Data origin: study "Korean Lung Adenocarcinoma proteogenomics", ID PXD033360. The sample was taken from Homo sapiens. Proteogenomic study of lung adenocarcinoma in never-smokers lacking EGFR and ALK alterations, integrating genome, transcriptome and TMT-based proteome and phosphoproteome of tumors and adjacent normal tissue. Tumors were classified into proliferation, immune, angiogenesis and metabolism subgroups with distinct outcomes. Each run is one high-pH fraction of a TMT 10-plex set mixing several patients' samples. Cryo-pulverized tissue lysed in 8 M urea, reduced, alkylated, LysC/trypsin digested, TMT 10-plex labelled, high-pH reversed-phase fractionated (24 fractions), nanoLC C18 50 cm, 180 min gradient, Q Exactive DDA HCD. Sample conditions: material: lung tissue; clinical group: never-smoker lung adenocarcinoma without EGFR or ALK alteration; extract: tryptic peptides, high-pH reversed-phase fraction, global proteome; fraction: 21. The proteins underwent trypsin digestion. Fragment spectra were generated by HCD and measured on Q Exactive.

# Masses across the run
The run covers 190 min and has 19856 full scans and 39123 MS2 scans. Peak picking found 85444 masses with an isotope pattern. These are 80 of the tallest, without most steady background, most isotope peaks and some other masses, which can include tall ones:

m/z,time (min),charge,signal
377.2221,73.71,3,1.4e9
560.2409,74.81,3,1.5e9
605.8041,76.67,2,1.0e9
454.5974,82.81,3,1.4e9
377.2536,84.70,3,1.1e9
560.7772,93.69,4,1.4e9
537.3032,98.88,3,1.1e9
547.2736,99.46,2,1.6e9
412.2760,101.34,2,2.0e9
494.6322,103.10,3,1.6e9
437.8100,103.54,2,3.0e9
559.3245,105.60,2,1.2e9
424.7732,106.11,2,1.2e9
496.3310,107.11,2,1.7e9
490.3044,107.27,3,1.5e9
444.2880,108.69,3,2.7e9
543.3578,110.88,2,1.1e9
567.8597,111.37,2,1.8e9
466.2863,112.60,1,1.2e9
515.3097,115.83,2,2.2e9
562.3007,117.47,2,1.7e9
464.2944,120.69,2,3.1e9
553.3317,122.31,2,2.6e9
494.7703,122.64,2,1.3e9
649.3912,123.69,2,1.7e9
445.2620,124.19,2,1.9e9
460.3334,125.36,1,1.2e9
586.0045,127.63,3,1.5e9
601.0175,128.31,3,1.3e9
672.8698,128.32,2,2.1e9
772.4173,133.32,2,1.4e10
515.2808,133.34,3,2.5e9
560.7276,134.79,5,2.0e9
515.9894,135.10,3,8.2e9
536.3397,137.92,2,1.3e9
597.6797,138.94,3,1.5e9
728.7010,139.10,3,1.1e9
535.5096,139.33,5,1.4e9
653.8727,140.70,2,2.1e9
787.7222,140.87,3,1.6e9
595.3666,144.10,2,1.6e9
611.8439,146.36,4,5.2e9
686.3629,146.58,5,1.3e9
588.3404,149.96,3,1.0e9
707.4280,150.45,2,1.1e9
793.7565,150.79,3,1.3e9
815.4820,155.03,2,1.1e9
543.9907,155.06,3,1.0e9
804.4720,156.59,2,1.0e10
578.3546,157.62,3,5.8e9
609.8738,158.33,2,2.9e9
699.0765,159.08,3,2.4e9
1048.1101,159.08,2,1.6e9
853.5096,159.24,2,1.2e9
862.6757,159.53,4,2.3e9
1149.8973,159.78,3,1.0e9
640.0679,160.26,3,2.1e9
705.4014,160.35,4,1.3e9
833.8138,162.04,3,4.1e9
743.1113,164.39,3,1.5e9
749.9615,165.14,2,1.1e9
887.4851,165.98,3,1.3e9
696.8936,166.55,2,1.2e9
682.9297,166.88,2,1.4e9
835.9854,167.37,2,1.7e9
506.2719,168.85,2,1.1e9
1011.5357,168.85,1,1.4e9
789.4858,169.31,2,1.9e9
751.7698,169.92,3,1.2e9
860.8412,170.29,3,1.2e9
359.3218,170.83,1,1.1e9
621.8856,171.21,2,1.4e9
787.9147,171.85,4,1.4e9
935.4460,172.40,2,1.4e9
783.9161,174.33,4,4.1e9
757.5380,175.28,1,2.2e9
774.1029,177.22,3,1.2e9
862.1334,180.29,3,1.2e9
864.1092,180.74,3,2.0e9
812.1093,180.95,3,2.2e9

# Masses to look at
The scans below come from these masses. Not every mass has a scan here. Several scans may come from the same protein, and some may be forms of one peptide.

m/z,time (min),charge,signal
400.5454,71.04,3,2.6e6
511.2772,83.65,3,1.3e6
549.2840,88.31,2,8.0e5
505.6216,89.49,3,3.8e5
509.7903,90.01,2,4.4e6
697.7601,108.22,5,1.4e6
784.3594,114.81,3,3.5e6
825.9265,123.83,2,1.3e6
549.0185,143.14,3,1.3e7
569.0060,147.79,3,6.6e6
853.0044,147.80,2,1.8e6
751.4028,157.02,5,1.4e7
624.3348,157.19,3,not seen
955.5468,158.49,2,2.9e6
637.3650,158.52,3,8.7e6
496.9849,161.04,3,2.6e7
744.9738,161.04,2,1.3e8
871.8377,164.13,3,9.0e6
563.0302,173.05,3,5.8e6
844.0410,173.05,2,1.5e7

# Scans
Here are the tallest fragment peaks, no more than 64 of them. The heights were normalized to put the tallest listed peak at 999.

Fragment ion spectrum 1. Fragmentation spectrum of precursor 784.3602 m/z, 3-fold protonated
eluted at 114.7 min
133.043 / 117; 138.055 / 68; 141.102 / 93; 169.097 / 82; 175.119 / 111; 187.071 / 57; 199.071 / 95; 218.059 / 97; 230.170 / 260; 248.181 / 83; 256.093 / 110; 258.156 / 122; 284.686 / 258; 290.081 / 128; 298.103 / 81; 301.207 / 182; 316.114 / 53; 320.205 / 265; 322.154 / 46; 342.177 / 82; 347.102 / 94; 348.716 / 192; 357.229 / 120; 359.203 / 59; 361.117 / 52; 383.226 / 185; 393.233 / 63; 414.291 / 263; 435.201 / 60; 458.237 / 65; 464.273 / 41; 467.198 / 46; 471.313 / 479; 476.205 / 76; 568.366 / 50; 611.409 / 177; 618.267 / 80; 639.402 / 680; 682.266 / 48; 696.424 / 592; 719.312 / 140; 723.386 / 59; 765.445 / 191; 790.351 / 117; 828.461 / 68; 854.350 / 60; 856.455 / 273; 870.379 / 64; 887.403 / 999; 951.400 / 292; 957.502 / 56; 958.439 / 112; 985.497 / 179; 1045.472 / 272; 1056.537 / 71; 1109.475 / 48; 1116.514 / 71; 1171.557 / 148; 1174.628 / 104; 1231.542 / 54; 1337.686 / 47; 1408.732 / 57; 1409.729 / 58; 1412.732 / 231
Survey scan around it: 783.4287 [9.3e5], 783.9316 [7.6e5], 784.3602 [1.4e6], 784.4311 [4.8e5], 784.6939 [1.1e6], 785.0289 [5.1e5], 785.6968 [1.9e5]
Proposed peptide: (+229.16)-ALGPAGC(+57.02)EADASAPATC(+57.02)AEM(+15.99)R
Estimated confidence: 99%
From: Agrin (AGRN, O00468)
Annotated peaks:
immonium C(cam): 133.043
y1: 175.119
cleaved tag: 230.170
y2-CH4SO: 258.156
int(EAD-H2O): 298.103
b1: 301.207
int(EAD): 316.114
y2: 322.154
int(GC(+57.02)E): 347.102
int(C(+57.02)EA): 361.117
b2: 414.291
y4-CH4SO: 458.237
y8-H2O²⁺: 467.198
b3: 471.313
y8²⁺: 476.205
b4: 568.366
a5: 611.409
y5-CH4SO: 618.267
b5: 639.402
y5: 682.266
b6: 696.424
y6-CH4SO: 719.312
y7-CH4SO: 790.351
a7: 828.461
y7: 854.350
b7: 856.455
y8-CH4SO: 887.403
y8: 951.400
a8: 957.502
y9-CH4SO: 958.439
b8: 985.497
y10-CH4SO: 1045.472
b9: 1056.537
y10: 1109.475
y11-CH4SO: 1116.514
b10: 1171.557
y12-CH4SO: 1231.542

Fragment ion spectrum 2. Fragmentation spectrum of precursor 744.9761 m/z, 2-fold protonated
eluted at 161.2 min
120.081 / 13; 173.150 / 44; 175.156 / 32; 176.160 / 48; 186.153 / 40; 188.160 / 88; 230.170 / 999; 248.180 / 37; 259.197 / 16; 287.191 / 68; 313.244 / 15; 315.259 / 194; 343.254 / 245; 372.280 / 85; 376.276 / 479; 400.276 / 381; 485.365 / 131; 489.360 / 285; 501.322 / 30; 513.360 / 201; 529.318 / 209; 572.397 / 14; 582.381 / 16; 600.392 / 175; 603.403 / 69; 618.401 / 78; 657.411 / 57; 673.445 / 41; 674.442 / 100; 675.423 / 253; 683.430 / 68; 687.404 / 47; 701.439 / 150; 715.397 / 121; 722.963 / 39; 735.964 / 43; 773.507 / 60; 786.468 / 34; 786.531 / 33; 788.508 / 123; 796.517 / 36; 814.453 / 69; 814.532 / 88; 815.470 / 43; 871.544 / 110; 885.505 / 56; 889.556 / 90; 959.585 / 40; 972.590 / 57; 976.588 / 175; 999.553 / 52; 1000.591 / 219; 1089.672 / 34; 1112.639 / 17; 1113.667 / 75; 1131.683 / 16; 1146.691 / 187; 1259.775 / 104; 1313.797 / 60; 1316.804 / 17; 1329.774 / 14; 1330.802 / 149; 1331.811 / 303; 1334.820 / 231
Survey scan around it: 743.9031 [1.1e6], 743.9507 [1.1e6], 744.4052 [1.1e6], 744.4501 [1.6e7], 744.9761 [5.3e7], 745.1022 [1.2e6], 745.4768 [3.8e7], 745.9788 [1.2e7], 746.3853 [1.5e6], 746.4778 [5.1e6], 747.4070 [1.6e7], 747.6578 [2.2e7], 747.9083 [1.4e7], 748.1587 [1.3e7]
Proposed peptide: (+229.16)-LGLSTLGELK(+229.16)
Estimated confidence: 99%
From: Tumor protein D54 (TPD52L2, O43399)
Annotated peaks:
cleaved tag: 230.170
a1: 315.259
b1: 343.254
a2: 372.280
y1: 376.276
b2: 400.276
a3: 485.365
y2: 489.360
b3: 513.360
a4: 572.397
b4-H2O: 582.381
b4: 600.392
y3: 618.401
y4-H2O: 657.411
a5: 673.445
y4: 675.423
b5-H2O: 683.430
b5: 701.439
parent-H2O²⁺: 735.964
y5: 788.508
b6-H2O: 796.517
b7: 871.544
y6: 889.556
a8: 972.590
y7: 976.588
b8: 1000.591
y8: 1089.672
b9: 1113.667
y9: 1146.691
Looks chimeric with: (+229.16)-GLEWVANIK(+229.16) (2+, m/z 744.45): b3 529.318, y3 603.403, y4 674.442, b4 715.397, y5 773.507, b6 885.505, y6 959.585

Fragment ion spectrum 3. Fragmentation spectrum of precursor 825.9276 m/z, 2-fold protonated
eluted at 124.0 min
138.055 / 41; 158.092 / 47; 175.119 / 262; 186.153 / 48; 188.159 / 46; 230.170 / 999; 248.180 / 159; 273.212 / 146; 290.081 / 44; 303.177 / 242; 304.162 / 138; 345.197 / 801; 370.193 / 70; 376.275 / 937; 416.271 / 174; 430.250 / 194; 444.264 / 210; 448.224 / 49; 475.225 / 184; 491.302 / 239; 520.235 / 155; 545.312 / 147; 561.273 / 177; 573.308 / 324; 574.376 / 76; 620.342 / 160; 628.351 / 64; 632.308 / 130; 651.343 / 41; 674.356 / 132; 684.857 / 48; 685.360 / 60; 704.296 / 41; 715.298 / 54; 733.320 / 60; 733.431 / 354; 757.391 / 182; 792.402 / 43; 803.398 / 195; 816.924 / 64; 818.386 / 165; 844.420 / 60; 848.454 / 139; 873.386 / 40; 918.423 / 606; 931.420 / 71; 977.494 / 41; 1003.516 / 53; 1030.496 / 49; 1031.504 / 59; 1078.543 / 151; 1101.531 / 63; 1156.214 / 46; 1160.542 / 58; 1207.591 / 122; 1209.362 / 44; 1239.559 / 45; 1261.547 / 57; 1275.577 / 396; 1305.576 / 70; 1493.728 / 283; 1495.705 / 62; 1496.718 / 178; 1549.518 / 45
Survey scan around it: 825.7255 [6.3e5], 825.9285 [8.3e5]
Proposed peptide: (+229.16)-DVETEDLEDK(+229.16)
Estimated confidence: 99%
From: Antiviral innate immune response receptor RIG-I (RIGI, O95786)
Annotated peaks:
cleaved tag: 230.170
b1: 345.197
y1: 376.275
a2: 416.271
b2: 444.264
y2: 491.302
a3: 545.312
b3: 573.308
y3: 620.342
b4: 674.356
y4: 733.431
b5: 803.398
parent-H2O²⁺: 816.924
y5: 848.454
b6: 918.423
y6: 977.494
a7: 1003.516
b7: 1031.504
y7: 1078.543
b8: 1160.542
y8: 1207.591
b9: 1275.577

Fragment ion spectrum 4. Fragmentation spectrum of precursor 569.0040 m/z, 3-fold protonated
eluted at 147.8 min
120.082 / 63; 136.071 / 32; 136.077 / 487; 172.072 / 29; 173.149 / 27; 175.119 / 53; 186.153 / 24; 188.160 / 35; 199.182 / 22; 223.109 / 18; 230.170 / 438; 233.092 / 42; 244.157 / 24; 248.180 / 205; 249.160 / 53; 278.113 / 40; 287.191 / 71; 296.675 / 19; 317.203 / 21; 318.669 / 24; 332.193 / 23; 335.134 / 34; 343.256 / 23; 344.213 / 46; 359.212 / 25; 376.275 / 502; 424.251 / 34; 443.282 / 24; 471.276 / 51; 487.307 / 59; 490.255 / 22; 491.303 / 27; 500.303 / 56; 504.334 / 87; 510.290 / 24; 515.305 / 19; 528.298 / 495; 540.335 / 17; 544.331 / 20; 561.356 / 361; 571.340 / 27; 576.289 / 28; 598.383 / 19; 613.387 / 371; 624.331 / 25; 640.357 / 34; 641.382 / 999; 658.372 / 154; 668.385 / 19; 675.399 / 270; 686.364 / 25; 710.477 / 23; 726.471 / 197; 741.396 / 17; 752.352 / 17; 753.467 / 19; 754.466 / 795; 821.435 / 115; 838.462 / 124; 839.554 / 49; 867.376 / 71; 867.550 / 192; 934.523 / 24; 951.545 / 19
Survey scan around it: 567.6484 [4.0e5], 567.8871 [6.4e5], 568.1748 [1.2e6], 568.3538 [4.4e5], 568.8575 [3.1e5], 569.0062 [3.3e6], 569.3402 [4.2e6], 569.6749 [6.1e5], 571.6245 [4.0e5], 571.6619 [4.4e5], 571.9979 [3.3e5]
Proposed peptide: (+229.16)-GPSGLLLYNGQK(+229.16)
Estimated confidence: 99%
From: Agrin (AGRN, O00468)
Annotated peaks:
immonium Y: 136.077
int(NG): 172.072
cleaved tag: 230.170
y2-NH3²⁺: 244.157
int(YN): 278.113
b1: 287.191
int(YNG): 335.134
y1: 376.275
a3: 443.282
b3: 471.276
y2-NH3: 487.307
a4: 500.303
y2: 504.334
b4-H2O: 510.290
b4: 528.298
y3-NH3: 544.331
y3: 561.356
a5: 613.387
b5: 641.382
y4-NH3: 658.372
y4: 675.399
a6: 726.471
b6: 754.466
y5-NH3: 821.435
y5: 838.462
a7: 839.554
b7: 867.550
y6-NH3: 934.523
y6: 951.545

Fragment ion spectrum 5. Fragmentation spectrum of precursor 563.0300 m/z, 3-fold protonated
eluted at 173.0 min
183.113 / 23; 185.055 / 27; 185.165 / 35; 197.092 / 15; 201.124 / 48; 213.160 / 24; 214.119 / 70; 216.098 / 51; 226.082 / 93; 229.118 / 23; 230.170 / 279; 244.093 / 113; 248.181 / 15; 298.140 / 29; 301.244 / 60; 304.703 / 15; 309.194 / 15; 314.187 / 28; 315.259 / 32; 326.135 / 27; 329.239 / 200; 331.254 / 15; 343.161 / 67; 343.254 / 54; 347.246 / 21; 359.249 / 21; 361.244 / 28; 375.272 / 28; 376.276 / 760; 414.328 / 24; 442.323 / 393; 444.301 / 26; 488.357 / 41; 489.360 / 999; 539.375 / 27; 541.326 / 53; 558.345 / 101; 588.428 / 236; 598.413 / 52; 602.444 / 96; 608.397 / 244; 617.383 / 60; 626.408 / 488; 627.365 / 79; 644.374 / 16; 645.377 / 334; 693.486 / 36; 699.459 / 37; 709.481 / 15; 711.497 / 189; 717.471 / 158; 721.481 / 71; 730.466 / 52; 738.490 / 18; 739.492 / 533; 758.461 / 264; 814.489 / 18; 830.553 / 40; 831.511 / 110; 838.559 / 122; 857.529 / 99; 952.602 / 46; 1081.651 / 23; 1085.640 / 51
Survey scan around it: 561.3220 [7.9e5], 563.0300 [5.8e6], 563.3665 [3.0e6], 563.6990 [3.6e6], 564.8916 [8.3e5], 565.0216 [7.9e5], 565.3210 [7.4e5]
Proposed peptide: (+229.16)-ITNSLVLDIIK(+229.16)
Estimated confidence: 99%
From: O-phosphoseryl-tRNA(Sec) selenium transferase (SEPSECS, Q9HD40)
Annotated peaks:
int(SL-H2O): 183.113
int(LV-CO): 185.165
int(SL): 201.124
int(LV): 213.160
int(TN): 216.098
int(LD): 229.118
cleaved tag: 230.170
a1: 315.259
b1: 343.254
y1-NH3: 359.249
y1: 376.276
b2: 444.301
y2: 489.360
b3: 558.345
y3: 602.444
a4: 617.383
b4-H2O: 627.365
b4: 645.377
y4-H2O: 699.459
y4: 717.471
a5: 730.466
b5: 758.461
y5: 830.553
b6: 857.529
b7-H2O: 952.602
b8: 1085.640

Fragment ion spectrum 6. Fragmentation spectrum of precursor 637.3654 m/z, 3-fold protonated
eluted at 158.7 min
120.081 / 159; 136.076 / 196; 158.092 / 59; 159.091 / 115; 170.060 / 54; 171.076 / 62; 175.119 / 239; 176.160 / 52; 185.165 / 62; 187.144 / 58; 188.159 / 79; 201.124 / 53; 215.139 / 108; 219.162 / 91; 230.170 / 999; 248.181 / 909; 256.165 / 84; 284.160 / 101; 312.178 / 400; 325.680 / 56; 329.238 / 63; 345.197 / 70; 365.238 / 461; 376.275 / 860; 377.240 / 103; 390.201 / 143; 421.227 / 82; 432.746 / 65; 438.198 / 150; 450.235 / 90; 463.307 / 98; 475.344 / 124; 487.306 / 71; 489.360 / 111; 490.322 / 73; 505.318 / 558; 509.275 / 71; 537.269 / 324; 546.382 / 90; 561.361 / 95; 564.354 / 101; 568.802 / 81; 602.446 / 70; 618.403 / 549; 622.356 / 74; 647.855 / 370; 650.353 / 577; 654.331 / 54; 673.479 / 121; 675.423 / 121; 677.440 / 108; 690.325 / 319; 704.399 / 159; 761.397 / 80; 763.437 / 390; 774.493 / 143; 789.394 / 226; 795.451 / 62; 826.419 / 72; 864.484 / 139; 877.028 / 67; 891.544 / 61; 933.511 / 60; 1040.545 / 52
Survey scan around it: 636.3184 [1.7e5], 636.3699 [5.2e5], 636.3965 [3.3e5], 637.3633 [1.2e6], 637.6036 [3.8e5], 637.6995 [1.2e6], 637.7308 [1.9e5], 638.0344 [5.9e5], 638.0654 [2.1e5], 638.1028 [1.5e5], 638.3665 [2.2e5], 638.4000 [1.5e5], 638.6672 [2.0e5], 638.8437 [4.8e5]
Proposed peptide: (+229.16)-C(+57.02)FLLTSNAGVIEK(+229.16)
Estimated confidence: 99%
From: Antiviral innate immune response receptor RIG-I (RIGI, O95786)
Annotated peaks:
immonium F: 120.081
cleaved tag: 230.170
y1: 376.275
b1: 390.201
y2-H2O: 487.306
y2: 505.318
a2: 509.275
b2: 537.269
y3: 618.403
a3: 622.356
b3: 650.353
b4: 763.437
y5: 774.493
b5: 864.484
b6-H2O: 933.511

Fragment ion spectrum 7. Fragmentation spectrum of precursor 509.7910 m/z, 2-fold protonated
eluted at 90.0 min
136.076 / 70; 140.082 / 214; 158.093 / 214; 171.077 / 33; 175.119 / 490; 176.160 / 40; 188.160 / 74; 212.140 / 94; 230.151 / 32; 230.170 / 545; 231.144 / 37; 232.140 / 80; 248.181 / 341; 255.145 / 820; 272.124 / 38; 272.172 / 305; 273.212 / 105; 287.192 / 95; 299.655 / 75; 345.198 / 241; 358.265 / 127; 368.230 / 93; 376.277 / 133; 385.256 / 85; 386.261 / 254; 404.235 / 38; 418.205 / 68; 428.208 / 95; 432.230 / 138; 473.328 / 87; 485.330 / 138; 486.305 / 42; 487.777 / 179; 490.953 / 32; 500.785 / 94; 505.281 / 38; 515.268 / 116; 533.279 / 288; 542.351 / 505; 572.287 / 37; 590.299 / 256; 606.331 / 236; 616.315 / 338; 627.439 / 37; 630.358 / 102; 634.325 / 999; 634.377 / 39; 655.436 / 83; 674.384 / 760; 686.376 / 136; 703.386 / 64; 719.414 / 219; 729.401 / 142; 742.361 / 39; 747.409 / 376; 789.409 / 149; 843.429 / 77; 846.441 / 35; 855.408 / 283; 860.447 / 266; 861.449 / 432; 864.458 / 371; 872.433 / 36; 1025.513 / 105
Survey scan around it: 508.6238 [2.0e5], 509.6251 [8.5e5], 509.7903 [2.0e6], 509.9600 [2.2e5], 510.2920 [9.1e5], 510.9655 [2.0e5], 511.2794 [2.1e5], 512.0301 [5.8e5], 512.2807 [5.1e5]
Proposed peptide: (+229.16)-N(+0.98)STTLPR
Estimated confidence: 99%
From: Vasodilator-stimulated phosphoprotein (VASP, P50552)
Annotated peaks:
y1-NH3: 158.093
y1: 175.119
cleaved tag: 230.170
y2-NH3: 255.145
y2: 272.172
b1: 345.198
y3-NH3: 368.230
y3: 385.256
a2: 404.235
b2: 432.230
y4: 486.305
parent-H2O²⁺: 500.785
a3: 505.281
b3-H2O: 515.268
b3: 533.279
a4: 606.331
b4-H2O: 616.315
b4: 634.325
y6: 674.384
a5: 719.414
b5-H2O: 729.401
b5: 747.409

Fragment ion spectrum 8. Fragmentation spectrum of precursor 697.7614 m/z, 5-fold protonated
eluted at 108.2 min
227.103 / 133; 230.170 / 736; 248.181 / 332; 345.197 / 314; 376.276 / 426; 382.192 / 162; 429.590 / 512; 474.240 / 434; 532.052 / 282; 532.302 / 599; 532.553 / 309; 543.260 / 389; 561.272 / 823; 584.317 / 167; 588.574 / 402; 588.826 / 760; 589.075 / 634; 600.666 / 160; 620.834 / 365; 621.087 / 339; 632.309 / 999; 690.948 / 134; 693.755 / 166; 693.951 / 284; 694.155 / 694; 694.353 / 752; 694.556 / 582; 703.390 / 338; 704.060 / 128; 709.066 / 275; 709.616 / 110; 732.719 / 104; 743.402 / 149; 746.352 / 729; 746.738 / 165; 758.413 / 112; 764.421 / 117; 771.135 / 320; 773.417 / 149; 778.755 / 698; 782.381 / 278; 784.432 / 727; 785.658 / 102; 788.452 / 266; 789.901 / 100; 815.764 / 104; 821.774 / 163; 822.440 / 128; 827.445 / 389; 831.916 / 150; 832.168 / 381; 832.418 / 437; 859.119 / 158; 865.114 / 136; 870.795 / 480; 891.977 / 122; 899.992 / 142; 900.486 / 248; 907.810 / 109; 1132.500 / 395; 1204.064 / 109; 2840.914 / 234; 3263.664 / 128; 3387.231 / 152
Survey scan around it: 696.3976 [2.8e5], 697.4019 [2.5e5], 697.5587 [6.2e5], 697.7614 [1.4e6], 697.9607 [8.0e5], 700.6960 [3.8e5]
Proposed peptide: (+229.16)-DESANQEEPEARVPAQSESVRRPWEK(+229.16) with an M+2 precursor
Estimated confidence: 90%
From: Vasodilator-stimulated phosphoprotein (VASP, P50552)
Annotated peaks:
cleaved tag: 230.170
b1: 345.197
y1: 376.276
y8³⁺: 429.590
b2: 474.240
b3-H2O: 543.260
b3: 561.272
b4: 632.309
parent-H2O⁵⁺: 693.755
parent-NH3⁵⁺: 693.951
parent-NH3⁵⁺ 13C: 694.155
parent-NH3⁵⁺ 13C2: 694.353
parent-NH3⁵⁺ 13C3: 694.556
y16³⁺: 709.066
y10-NH3²⁺: 743.402
b5: 746.352
y18³⁺: 784.432
y4: 788.452
y19³⁺: 827.445
y13²⁺: 899.992
y13²⁺ 13C: 900.486
b8: 1132.500

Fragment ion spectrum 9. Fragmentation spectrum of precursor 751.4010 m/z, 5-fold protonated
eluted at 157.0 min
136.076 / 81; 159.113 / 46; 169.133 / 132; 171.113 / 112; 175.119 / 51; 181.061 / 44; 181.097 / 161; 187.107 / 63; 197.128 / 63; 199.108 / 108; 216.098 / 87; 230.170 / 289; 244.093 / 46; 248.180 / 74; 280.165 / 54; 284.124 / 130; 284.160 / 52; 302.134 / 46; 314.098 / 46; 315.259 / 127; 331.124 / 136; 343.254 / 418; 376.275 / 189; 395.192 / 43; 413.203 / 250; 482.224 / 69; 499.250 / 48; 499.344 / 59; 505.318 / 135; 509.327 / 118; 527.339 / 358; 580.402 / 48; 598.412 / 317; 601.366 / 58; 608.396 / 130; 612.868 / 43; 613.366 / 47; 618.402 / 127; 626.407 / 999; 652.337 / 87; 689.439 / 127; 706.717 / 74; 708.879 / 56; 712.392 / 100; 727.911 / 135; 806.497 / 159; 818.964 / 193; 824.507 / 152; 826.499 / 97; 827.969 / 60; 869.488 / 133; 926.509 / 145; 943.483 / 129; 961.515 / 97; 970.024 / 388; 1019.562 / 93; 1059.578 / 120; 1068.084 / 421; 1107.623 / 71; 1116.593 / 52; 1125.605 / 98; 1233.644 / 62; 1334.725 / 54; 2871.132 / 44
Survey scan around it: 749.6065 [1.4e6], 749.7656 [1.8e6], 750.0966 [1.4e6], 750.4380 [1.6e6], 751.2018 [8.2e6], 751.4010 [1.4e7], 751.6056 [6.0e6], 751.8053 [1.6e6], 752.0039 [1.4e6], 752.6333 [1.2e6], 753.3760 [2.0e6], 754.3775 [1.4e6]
Proposed peptide: (+229.16)-LPSVPTVDSVSQDPVSNM(+15.99)SITERLEHALEK(+229.16)
Estimated confidence: 90%
From: Lipopolysaccharide-responsive and beige-like anchor protein (LRBA, P50851)
Annotated peaks:
int(SV-CO): 159.113
int(VP-CO): 169.133
int(PT-CO): 171.113
int(PT-H2O): 181.097
int(SV): 187.107
int(VP): 197.128
int(PT): 199.108
int(SQ): 216.098
cleaved tag: 230.170
int(QD): 244.093
int(VDS-H2O): 284.124
int(PSV): 284.160
int(VDS): 302.134
a1: 315.259
int(SQD): 331.124
b1: 343.254
y1: 376.275
int(PTVD): 413.203
a3: 499.344
y2: 505.318
b3-H2O: 509.327
b3: 527.339
a4: 598.412
b4-H2O: 608.396
y8²⁺: 612.868
y8²⁺ 13C: 613.366
y3: 618.402
b4: 626.407
y4: 689.439
y10²⁺: 727.911
b6-H2O: 806.497
y12-H2O²⁺: 818.964
b6: 824.507
y5: 826.499
y12²⁺: 827.969
b9-H2O: 1107.623

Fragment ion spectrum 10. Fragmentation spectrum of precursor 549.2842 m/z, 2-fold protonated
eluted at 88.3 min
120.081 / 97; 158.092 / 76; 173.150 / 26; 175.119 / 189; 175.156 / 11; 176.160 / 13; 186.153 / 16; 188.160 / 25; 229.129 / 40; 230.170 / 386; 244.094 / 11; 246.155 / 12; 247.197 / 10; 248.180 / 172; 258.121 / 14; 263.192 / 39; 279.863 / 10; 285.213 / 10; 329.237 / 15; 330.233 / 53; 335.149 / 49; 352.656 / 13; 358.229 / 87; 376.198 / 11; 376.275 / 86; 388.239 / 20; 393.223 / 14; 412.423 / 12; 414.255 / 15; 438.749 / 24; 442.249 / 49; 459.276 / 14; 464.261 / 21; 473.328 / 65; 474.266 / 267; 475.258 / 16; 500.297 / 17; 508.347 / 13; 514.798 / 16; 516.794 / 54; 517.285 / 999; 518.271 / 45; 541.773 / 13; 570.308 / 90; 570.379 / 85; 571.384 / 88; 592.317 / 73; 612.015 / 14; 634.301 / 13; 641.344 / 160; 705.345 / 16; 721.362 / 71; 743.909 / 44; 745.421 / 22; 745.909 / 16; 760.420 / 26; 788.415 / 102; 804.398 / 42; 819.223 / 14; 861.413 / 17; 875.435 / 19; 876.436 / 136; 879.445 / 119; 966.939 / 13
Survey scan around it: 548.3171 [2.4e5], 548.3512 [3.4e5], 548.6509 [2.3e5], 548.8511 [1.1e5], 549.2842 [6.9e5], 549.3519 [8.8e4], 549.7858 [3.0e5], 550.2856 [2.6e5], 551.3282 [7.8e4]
Proposed peptide: (+229.16)-M(+15.99)EQAFAR
Estimated confidence: 90%
From: Interferon regulatory factor 9 (IRF9, Q00978)
Annotated peaks:
immonium F: 120.081
y1-NH3: 158.092
y1: 175.119
y2-NH3: 229.129
cleaved tag: 230.170
y2: 246.155
y3-NH3: 376.198
y3: 393.223
b2-CH4SO: 442.249
y4: 464.261
parent-CH4SO²⁺: 517.285
b3-CH4SO: 570.308
y5: 592.317
b3: 634.301
b4-CH4SO: 641.344
b4: 705.345
y6: 721.362
b5-CH4SO: 788.415

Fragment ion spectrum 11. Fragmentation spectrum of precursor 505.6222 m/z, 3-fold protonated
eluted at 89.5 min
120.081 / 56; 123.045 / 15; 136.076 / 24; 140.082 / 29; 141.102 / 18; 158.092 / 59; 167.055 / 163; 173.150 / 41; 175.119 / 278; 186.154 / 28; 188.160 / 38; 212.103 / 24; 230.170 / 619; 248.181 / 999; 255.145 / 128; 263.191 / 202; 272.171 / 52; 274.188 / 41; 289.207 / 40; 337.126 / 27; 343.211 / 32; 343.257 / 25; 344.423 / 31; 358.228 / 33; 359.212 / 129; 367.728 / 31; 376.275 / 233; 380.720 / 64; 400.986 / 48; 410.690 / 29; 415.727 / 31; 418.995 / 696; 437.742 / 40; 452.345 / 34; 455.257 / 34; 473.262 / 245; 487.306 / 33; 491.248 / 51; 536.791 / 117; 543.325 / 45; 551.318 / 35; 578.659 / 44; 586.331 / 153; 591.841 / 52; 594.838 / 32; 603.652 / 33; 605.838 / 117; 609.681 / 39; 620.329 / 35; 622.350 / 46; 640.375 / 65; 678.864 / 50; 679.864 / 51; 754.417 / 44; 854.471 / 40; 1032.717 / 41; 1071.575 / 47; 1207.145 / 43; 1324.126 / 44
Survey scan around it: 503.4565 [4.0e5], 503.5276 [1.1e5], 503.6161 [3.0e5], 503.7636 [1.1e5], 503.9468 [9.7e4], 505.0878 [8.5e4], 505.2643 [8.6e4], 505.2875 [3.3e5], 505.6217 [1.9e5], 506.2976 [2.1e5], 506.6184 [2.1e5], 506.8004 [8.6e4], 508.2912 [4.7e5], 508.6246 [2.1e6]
Proposed peptide: (+229.16)-C(+57.02)TLRNPTVAPR with an M+1 precursor
Estimated confidence: 99%
From: Calpain-15 (CAPN15, O75808)
Annotated peaks:
y1-NH3: 158.092
y1: 175.119
cleaved tag: 230.170
y2-NH3: 255.145
y2: 272.171
y3: 343.211
b4²⁺: 380.720
b5²⁺: 437.742
b2: 491.248
b7²⁺: 536.791
y5: 543.325
b8²⁺: 586.331
y6: 640.375
y7: 754.417

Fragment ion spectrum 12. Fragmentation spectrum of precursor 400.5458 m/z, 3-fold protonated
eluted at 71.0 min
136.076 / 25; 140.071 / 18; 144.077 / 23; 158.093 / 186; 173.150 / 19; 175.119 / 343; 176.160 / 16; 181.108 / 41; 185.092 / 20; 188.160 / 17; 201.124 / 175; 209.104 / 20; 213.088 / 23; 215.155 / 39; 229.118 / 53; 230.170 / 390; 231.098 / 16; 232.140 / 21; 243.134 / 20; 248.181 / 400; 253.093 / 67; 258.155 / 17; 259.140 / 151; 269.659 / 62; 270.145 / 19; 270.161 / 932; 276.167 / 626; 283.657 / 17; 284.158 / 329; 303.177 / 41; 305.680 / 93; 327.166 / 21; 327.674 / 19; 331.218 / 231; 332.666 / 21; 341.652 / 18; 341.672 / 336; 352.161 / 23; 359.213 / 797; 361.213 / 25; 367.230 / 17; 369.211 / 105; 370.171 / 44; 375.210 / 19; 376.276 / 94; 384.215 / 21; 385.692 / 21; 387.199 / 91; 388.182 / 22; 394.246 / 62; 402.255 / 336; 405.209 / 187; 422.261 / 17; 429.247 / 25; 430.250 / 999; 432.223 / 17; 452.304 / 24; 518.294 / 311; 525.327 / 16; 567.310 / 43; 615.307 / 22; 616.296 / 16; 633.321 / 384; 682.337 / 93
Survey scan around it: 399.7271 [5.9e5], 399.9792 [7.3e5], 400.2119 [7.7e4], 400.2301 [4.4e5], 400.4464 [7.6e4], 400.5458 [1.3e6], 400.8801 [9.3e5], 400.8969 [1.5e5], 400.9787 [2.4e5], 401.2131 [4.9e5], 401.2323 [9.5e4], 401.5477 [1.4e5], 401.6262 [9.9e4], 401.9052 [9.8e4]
Proposed peptide: (+229.16)-EAHDIETR
Estimated confidence: 99%
From: PX domain-containing protein 1 (PXDC1, Q5TGL8)
Annotated peaks:
y1-NH3: 158.093
y1: 175.119
int(AH-CO): 181.108
int(DI-CO): 201.124
int(AH): 209.104
int(ET-H2O): 213.088
int(DI): 229.118
cleaved tag: 230.170
int(ET): 231.098
int(IE): 243.134
int(HD): 253.093
y2-H2O: 258.155
y2-NH3: 259.140
y2: 276.167
b3²⁺: 284.158
a1: 331.218
b4-H2O²⁺: 332.666
b4²⁺: 341.672
b1: 359.213
y6²⁺: 385.692
y3-H2O: 387.199
y3-NH3: 388.182
a2: 402.255
y3: 405.209
b2: 430.250
y4: 518.294
b3: 567.310
y5-H2O: 615.307
y5-NH3: 616.296
y5: 633.321
b4: 682.337

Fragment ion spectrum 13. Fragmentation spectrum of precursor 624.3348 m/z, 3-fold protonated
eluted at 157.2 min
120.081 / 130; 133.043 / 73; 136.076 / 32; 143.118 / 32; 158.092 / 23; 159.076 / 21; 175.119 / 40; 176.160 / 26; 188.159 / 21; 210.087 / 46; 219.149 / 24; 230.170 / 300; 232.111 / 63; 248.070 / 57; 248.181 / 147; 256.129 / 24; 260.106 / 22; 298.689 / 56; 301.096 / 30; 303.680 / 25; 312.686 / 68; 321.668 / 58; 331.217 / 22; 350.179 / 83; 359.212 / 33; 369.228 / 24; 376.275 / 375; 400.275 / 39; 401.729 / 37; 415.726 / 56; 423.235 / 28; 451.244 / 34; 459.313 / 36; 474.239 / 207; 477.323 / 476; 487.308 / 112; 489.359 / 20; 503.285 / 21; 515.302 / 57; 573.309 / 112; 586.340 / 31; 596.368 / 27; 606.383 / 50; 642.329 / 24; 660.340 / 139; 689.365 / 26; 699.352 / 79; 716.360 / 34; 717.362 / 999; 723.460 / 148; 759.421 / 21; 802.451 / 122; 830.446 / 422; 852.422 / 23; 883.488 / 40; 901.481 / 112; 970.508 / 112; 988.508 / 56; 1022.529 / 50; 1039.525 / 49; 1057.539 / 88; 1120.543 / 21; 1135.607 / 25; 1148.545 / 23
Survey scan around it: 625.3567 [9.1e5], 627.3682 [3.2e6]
Proposed peptide: (+229.16)-EDVSGIASC(+57.02)VFTK(+229.16)
Estimated confidence: 99%
From: LLGL scribble cell polarity complex component 2 (LLGL2, Q6P1M3)
Annotated peaks:
immonium F: 120.081
immonium C(cam): 133.043
int(AS): 159.076
cleaved tag: 230.170
int(C(+57.02)V-CO): 232.111
int(SC(+57.02)): 248.070
int(C(+57.02)V): 260.106
a1: 331.217
b1: 359.212
y1: 376.275
y2-H2O: 459.313
b2: 474.239
y2: 477.323
b3: 573.309
y3-H2O: 606.383
b4-H2O: 642.329
b4: 660.340
a5: 689.365
b5-H2O: 699.352
b5: 717.362
y4: 723.460
a6: 802.451
b6: 830.446
y5: 883.488
b7: 901.481
b8: 988.508
a9: 1120.543
b9: 1148.545

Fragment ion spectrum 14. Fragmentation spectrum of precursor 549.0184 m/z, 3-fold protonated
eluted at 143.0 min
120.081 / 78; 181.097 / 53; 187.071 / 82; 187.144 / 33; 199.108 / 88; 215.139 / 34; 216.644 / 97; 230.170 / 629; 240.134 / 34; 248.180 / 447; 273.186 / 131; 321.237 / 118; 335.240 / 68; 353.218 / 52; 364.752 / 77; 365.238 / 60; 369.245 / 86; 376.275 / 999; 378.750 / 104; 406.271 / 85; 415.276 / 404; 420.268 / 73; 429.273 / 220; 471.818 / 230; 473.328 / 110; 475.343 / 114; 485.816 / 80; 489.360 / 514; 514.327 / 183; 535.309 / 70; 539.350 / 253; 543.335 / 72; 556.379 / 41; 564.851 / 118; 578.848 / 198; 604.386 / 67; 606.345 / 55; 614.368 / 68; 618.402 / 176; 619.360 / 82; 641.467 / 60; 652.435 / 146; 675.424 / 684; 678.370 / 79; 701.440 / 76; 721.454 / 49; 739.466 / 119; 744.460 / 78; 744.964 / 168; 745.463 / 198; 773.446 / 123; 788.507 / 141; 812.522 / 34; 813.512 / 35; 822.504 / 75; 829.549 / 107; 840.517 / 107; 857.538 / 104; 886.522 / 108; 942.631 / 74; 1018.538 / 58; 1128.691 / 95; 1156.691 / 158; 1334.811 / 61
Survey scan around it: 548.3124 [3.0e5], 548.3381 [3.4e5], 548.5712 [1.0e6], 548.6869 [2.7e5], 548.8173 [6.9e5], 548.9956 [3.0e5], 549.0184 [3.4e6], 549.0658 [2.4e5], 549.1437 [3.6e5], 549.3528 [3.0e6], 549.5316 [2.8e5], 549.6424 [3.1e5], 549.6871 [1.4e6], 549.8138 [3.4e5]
Against scan 2, this peptide measures about 156.10 Da heavier. Recurring here: scan 2's y1, y2, y3, y4 and y5. Moved by the same mass: scan 2's b2 to 556.379 (b3 here), b5 to 857.538 (b6 here), b8 to 1156.691 (b9 here).
Proposed peptide: (+229.16)-RLGLSTLGELK(+229.16)
Estimated confidence: 99%
From: Tumor protein D54 (TPD52L2, O43399)
Annotated peaks:
int(GE): 187.071
int(TL-CO): 187.144
int(TL): 215.139
cleaved tag: 230.170
y1: 376.275
b5²⁺: 378.750
b6-H2O²⁺: 420.268
b6²⁺: 429.273
b7²⁺: 485.816
y2: 489.360
b8²⁺: 514.327
b3-NH3: 539.350
b3: 556.379
b9²⁺: 578.848
y3: 618.402
b4-NH3: 652.435
y4: 675.424
b5-NH3: 739.466
y5: 788.507
a6: 829.549
b6-NH3: 840.517
b6: 857.538
y9-H2O: 1128.691
b9: 1156.691

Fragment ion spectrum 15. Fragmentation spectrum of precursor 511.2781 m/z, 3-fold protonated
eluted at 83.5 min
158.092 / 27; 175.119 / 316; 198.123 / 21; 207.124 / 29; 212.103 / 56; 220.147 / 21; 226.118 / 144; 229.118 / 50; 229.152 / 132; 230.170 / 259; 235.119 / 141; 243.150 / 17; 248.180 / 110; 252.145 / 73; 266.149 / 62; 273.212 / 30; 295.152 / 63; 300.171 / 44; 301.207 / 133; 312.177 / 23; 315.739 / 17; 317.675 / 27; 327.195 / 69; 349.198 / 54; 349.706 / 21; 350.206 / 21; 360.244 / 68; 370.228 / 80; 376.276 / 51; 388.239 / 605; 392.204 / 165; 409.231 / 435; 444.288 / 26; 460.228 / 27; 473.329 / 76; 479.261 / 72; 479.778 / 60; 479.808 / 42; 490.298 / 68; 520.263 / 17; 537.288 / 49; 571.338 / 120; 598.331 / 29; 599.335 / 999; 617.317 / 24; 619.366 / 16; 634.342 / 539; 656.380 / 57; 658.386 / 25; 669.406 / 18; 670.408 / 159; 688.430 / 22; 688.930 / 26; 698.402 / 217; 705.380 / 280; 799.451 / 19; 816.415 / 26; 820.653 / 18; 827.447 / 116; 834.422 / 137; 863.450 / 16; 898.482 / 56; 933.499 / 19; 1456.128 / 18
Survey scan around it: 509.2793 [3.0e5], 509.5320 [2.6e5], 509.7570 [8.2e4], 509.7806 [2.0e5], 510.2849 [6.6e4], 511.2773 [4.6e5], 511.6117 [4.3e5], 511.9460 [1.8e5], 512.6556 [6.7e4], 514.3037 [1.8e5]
Proposed peptide: (+229.16)-ASPNVEAPQPHR
Estimated confidence: 99%
From: Lipopolysaccharide-responsive and beige-like anchor protein (LRBA, P50851)
Annotated peaks:
y1-NH3: 158.092
y1: 175.119
int(PQ-CO): 198.123
int(PH-CO): 207.124
int(PN): 212.103
int(PQ): 226.118
int(VE): 229.118
cleaved tag: 230.170
int(PH): 235.119
a1: 273.212
y2-NH3: 295.152
b1: 301.207
y2: 312.177
y5²⁺: 317.675
a2: 360.244
b2-H2O: 370.228
b2: 388.239
y3-NH3: 392.204
y3: 409.231
int(PQPH): 460.228
y4-NH3: 520.263
y4: 537.288
a4: 571.338
b4: 599.335
y5-NH3: 617.317
y5: 634.342
a5: 670.408
b5: 698.402
y6: 705.380
a6: 799.451
y7-H2O: 816.415
b6: 827.447
y7: 834.422
b7: 898.482

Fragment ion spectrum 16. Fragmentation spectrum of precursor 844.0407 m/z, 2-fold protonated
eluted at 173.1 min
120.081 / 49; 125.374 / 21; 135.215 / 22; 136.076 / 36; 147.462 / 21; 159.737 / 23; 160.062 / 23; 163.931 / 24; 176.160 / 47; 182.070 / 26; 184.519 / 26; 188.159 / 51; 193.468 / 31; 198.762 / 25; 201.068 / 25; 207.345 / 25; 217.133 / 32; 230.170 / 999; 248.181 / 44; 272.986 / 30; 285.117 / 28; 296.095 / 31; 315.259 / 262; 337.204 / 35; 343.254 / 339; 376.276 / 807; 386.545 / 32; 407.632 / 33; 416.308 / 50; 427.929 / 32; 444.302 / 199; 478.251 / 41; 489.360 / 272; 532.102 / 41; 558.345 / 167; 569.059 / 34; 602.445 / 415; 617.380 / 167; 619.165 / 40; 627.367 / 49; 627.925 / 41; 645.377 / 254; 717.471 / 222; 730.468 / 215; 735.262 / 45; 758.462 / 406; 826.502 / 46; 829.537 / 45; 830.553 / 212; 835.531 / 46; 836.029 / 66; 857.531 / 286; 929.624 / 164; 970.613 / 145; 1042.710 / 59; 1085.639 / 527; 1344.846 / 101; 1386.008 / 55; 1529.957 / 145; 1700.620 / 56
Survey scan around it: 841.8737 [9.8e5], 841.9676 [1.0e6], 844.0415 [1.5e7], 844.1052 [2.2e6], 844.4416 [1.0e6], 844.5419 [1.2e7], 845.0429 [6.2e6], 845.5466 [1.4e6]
Same neutral mass as scan 5, at another charge and at about the same time. Shared peaks include scan 5's b5, b6, b8, y1, y2, y3, y4 and y5.
Proposed peptide: (+229.16)-ITNSLVLDIIK(+229.16)
Estimated confidence: 99%
From: O-phosphoseryl-tRNA(Sec) selenium transferase (SEPSECS, Q9HD40)
Annotated peaks:
cleaved tag: 230.170
a1: 315.259
b1: 343.254
y1: 376.276
a2: 416.308
b2: 444.302
y2: 489.360
b3: 558.345
y3: 602.445
a4: 617.380
b4-H2O: 627.367
b4: 645.377
y4: 717.471
a5: 730.468
b5: 758.462
a6: 829.537
y5: 830.553
parent-NH3²⁺: 835.531
parent-NH3²⁺ 13C: 836.029
b6: 857.531
y6: 929.624
b7: 970.613
y7: 1042.710
b8: 1085.639

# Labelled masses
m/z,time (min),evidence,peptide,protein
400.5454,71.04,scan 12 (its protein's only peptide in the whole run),(+229.16)-EAHDIETR,PXDC1 (rests on one peptide)
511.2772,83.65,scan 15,(+229.16)-ASPNVEAPQPHR,LRBA
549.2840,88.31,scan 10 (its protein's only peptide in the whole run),(+229.16)-M(+15.99)EQAFAR,IRF9 (rests on one peptide)
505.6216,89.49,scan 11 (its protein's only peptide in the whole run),(+229.16)-C(+57.02)TLRNPTVAPR with an M+1 precursor,CAPN15 (rests on one peptide)
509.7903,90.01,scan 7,(+229.16)-N(+0.98)STTLPR,VASP
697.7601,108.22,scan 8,(+229.16)-DESANQEEPEARVPAQSESVRRPWEK(+229.16) with an M+2 precursor,VASP
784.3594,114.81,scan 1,(+229.16)-ALGPAGC(+57.02)EADASAPATC(+57.02)AEM(+15.99)R,AGRN
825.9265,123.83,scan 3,(+229.16)-DVETEDLEDK(+229.16),RIGI
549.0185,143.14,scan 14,(+229.16)-RLGLSTLGELK(+229.16),TPD52L2
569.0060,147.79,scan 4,(+229.16)-GPSGLLLYNGQK(+229.16),AGRN
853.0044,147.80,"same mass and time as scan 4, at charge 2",(+229.16)-GPSGLLLYNGQK(+229.16),AGRN
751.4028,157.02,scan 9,(+229.16)-LPSVPTVDSVSQDPVSNM(+15.99)SITERLEHALEK(+229.16),LRBA
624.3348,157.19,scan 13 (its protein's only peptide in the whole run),(+229.16)-EDVSGIASC(+57.02)VFTK(+229.16),LLGL2 (rests on one peptide)
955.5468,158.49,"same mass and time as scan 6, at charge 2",(+229.16)-C(+57.02)FLLTSNAGVIEK(+229.16),RIGI
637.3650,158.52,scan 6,(+229.16)-C(+57.02)FLLTSNAGVIEK(+229.16),RIGI
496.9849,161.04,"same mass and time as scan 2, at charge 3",(+229.16)-LGLSTLGELK(+229.16),TPD52L2
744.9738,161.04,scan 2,(+229.16)-LGLSTLGELK(+229.16),TPD52L2
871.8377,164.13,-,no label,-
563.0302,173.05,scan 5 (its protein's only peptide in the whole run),(+229.16)-ITNSLVLDIIK(+229.16),SEPSECS (rests on one peptide)
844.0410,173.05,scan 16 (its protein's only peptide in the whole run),(+229.16)-ITNSLVLDIIK(+229.16),SEPSECS (rests on one peptide)

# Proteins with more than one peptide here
- Scans 1 and 4: 2 peptides of Agrin (AGRN, O00468). These scans cover residues 885-905 and 1672-1683 of its 2068 residues.
- Scans 2 and 14: 2 peptides of Tumor protein D54 (TPD52L2, O43399). These scans cover residues 80-90 of its 206 residues.
- Scans 3 and 6: 2 peptides of Antiviral innate immune response receptor RIG-I (RIGI, O95786). These scans cover residues 194-203 and 738-750 of its 925 residues.
- Scans 7 and 8: 2 peptides of Vasodilator-stimulated phosphoprotein (VASP, P50552). These scans cover residues 287-319 of its 380 residues.
- Scans 9 and 15: 2 peptides of Lipopolysaccharide-responsive and beige-like anchor protein (LRBA, P50851). These scans cover residues 1260-1271 and 1777-1806 of its 2863 residues.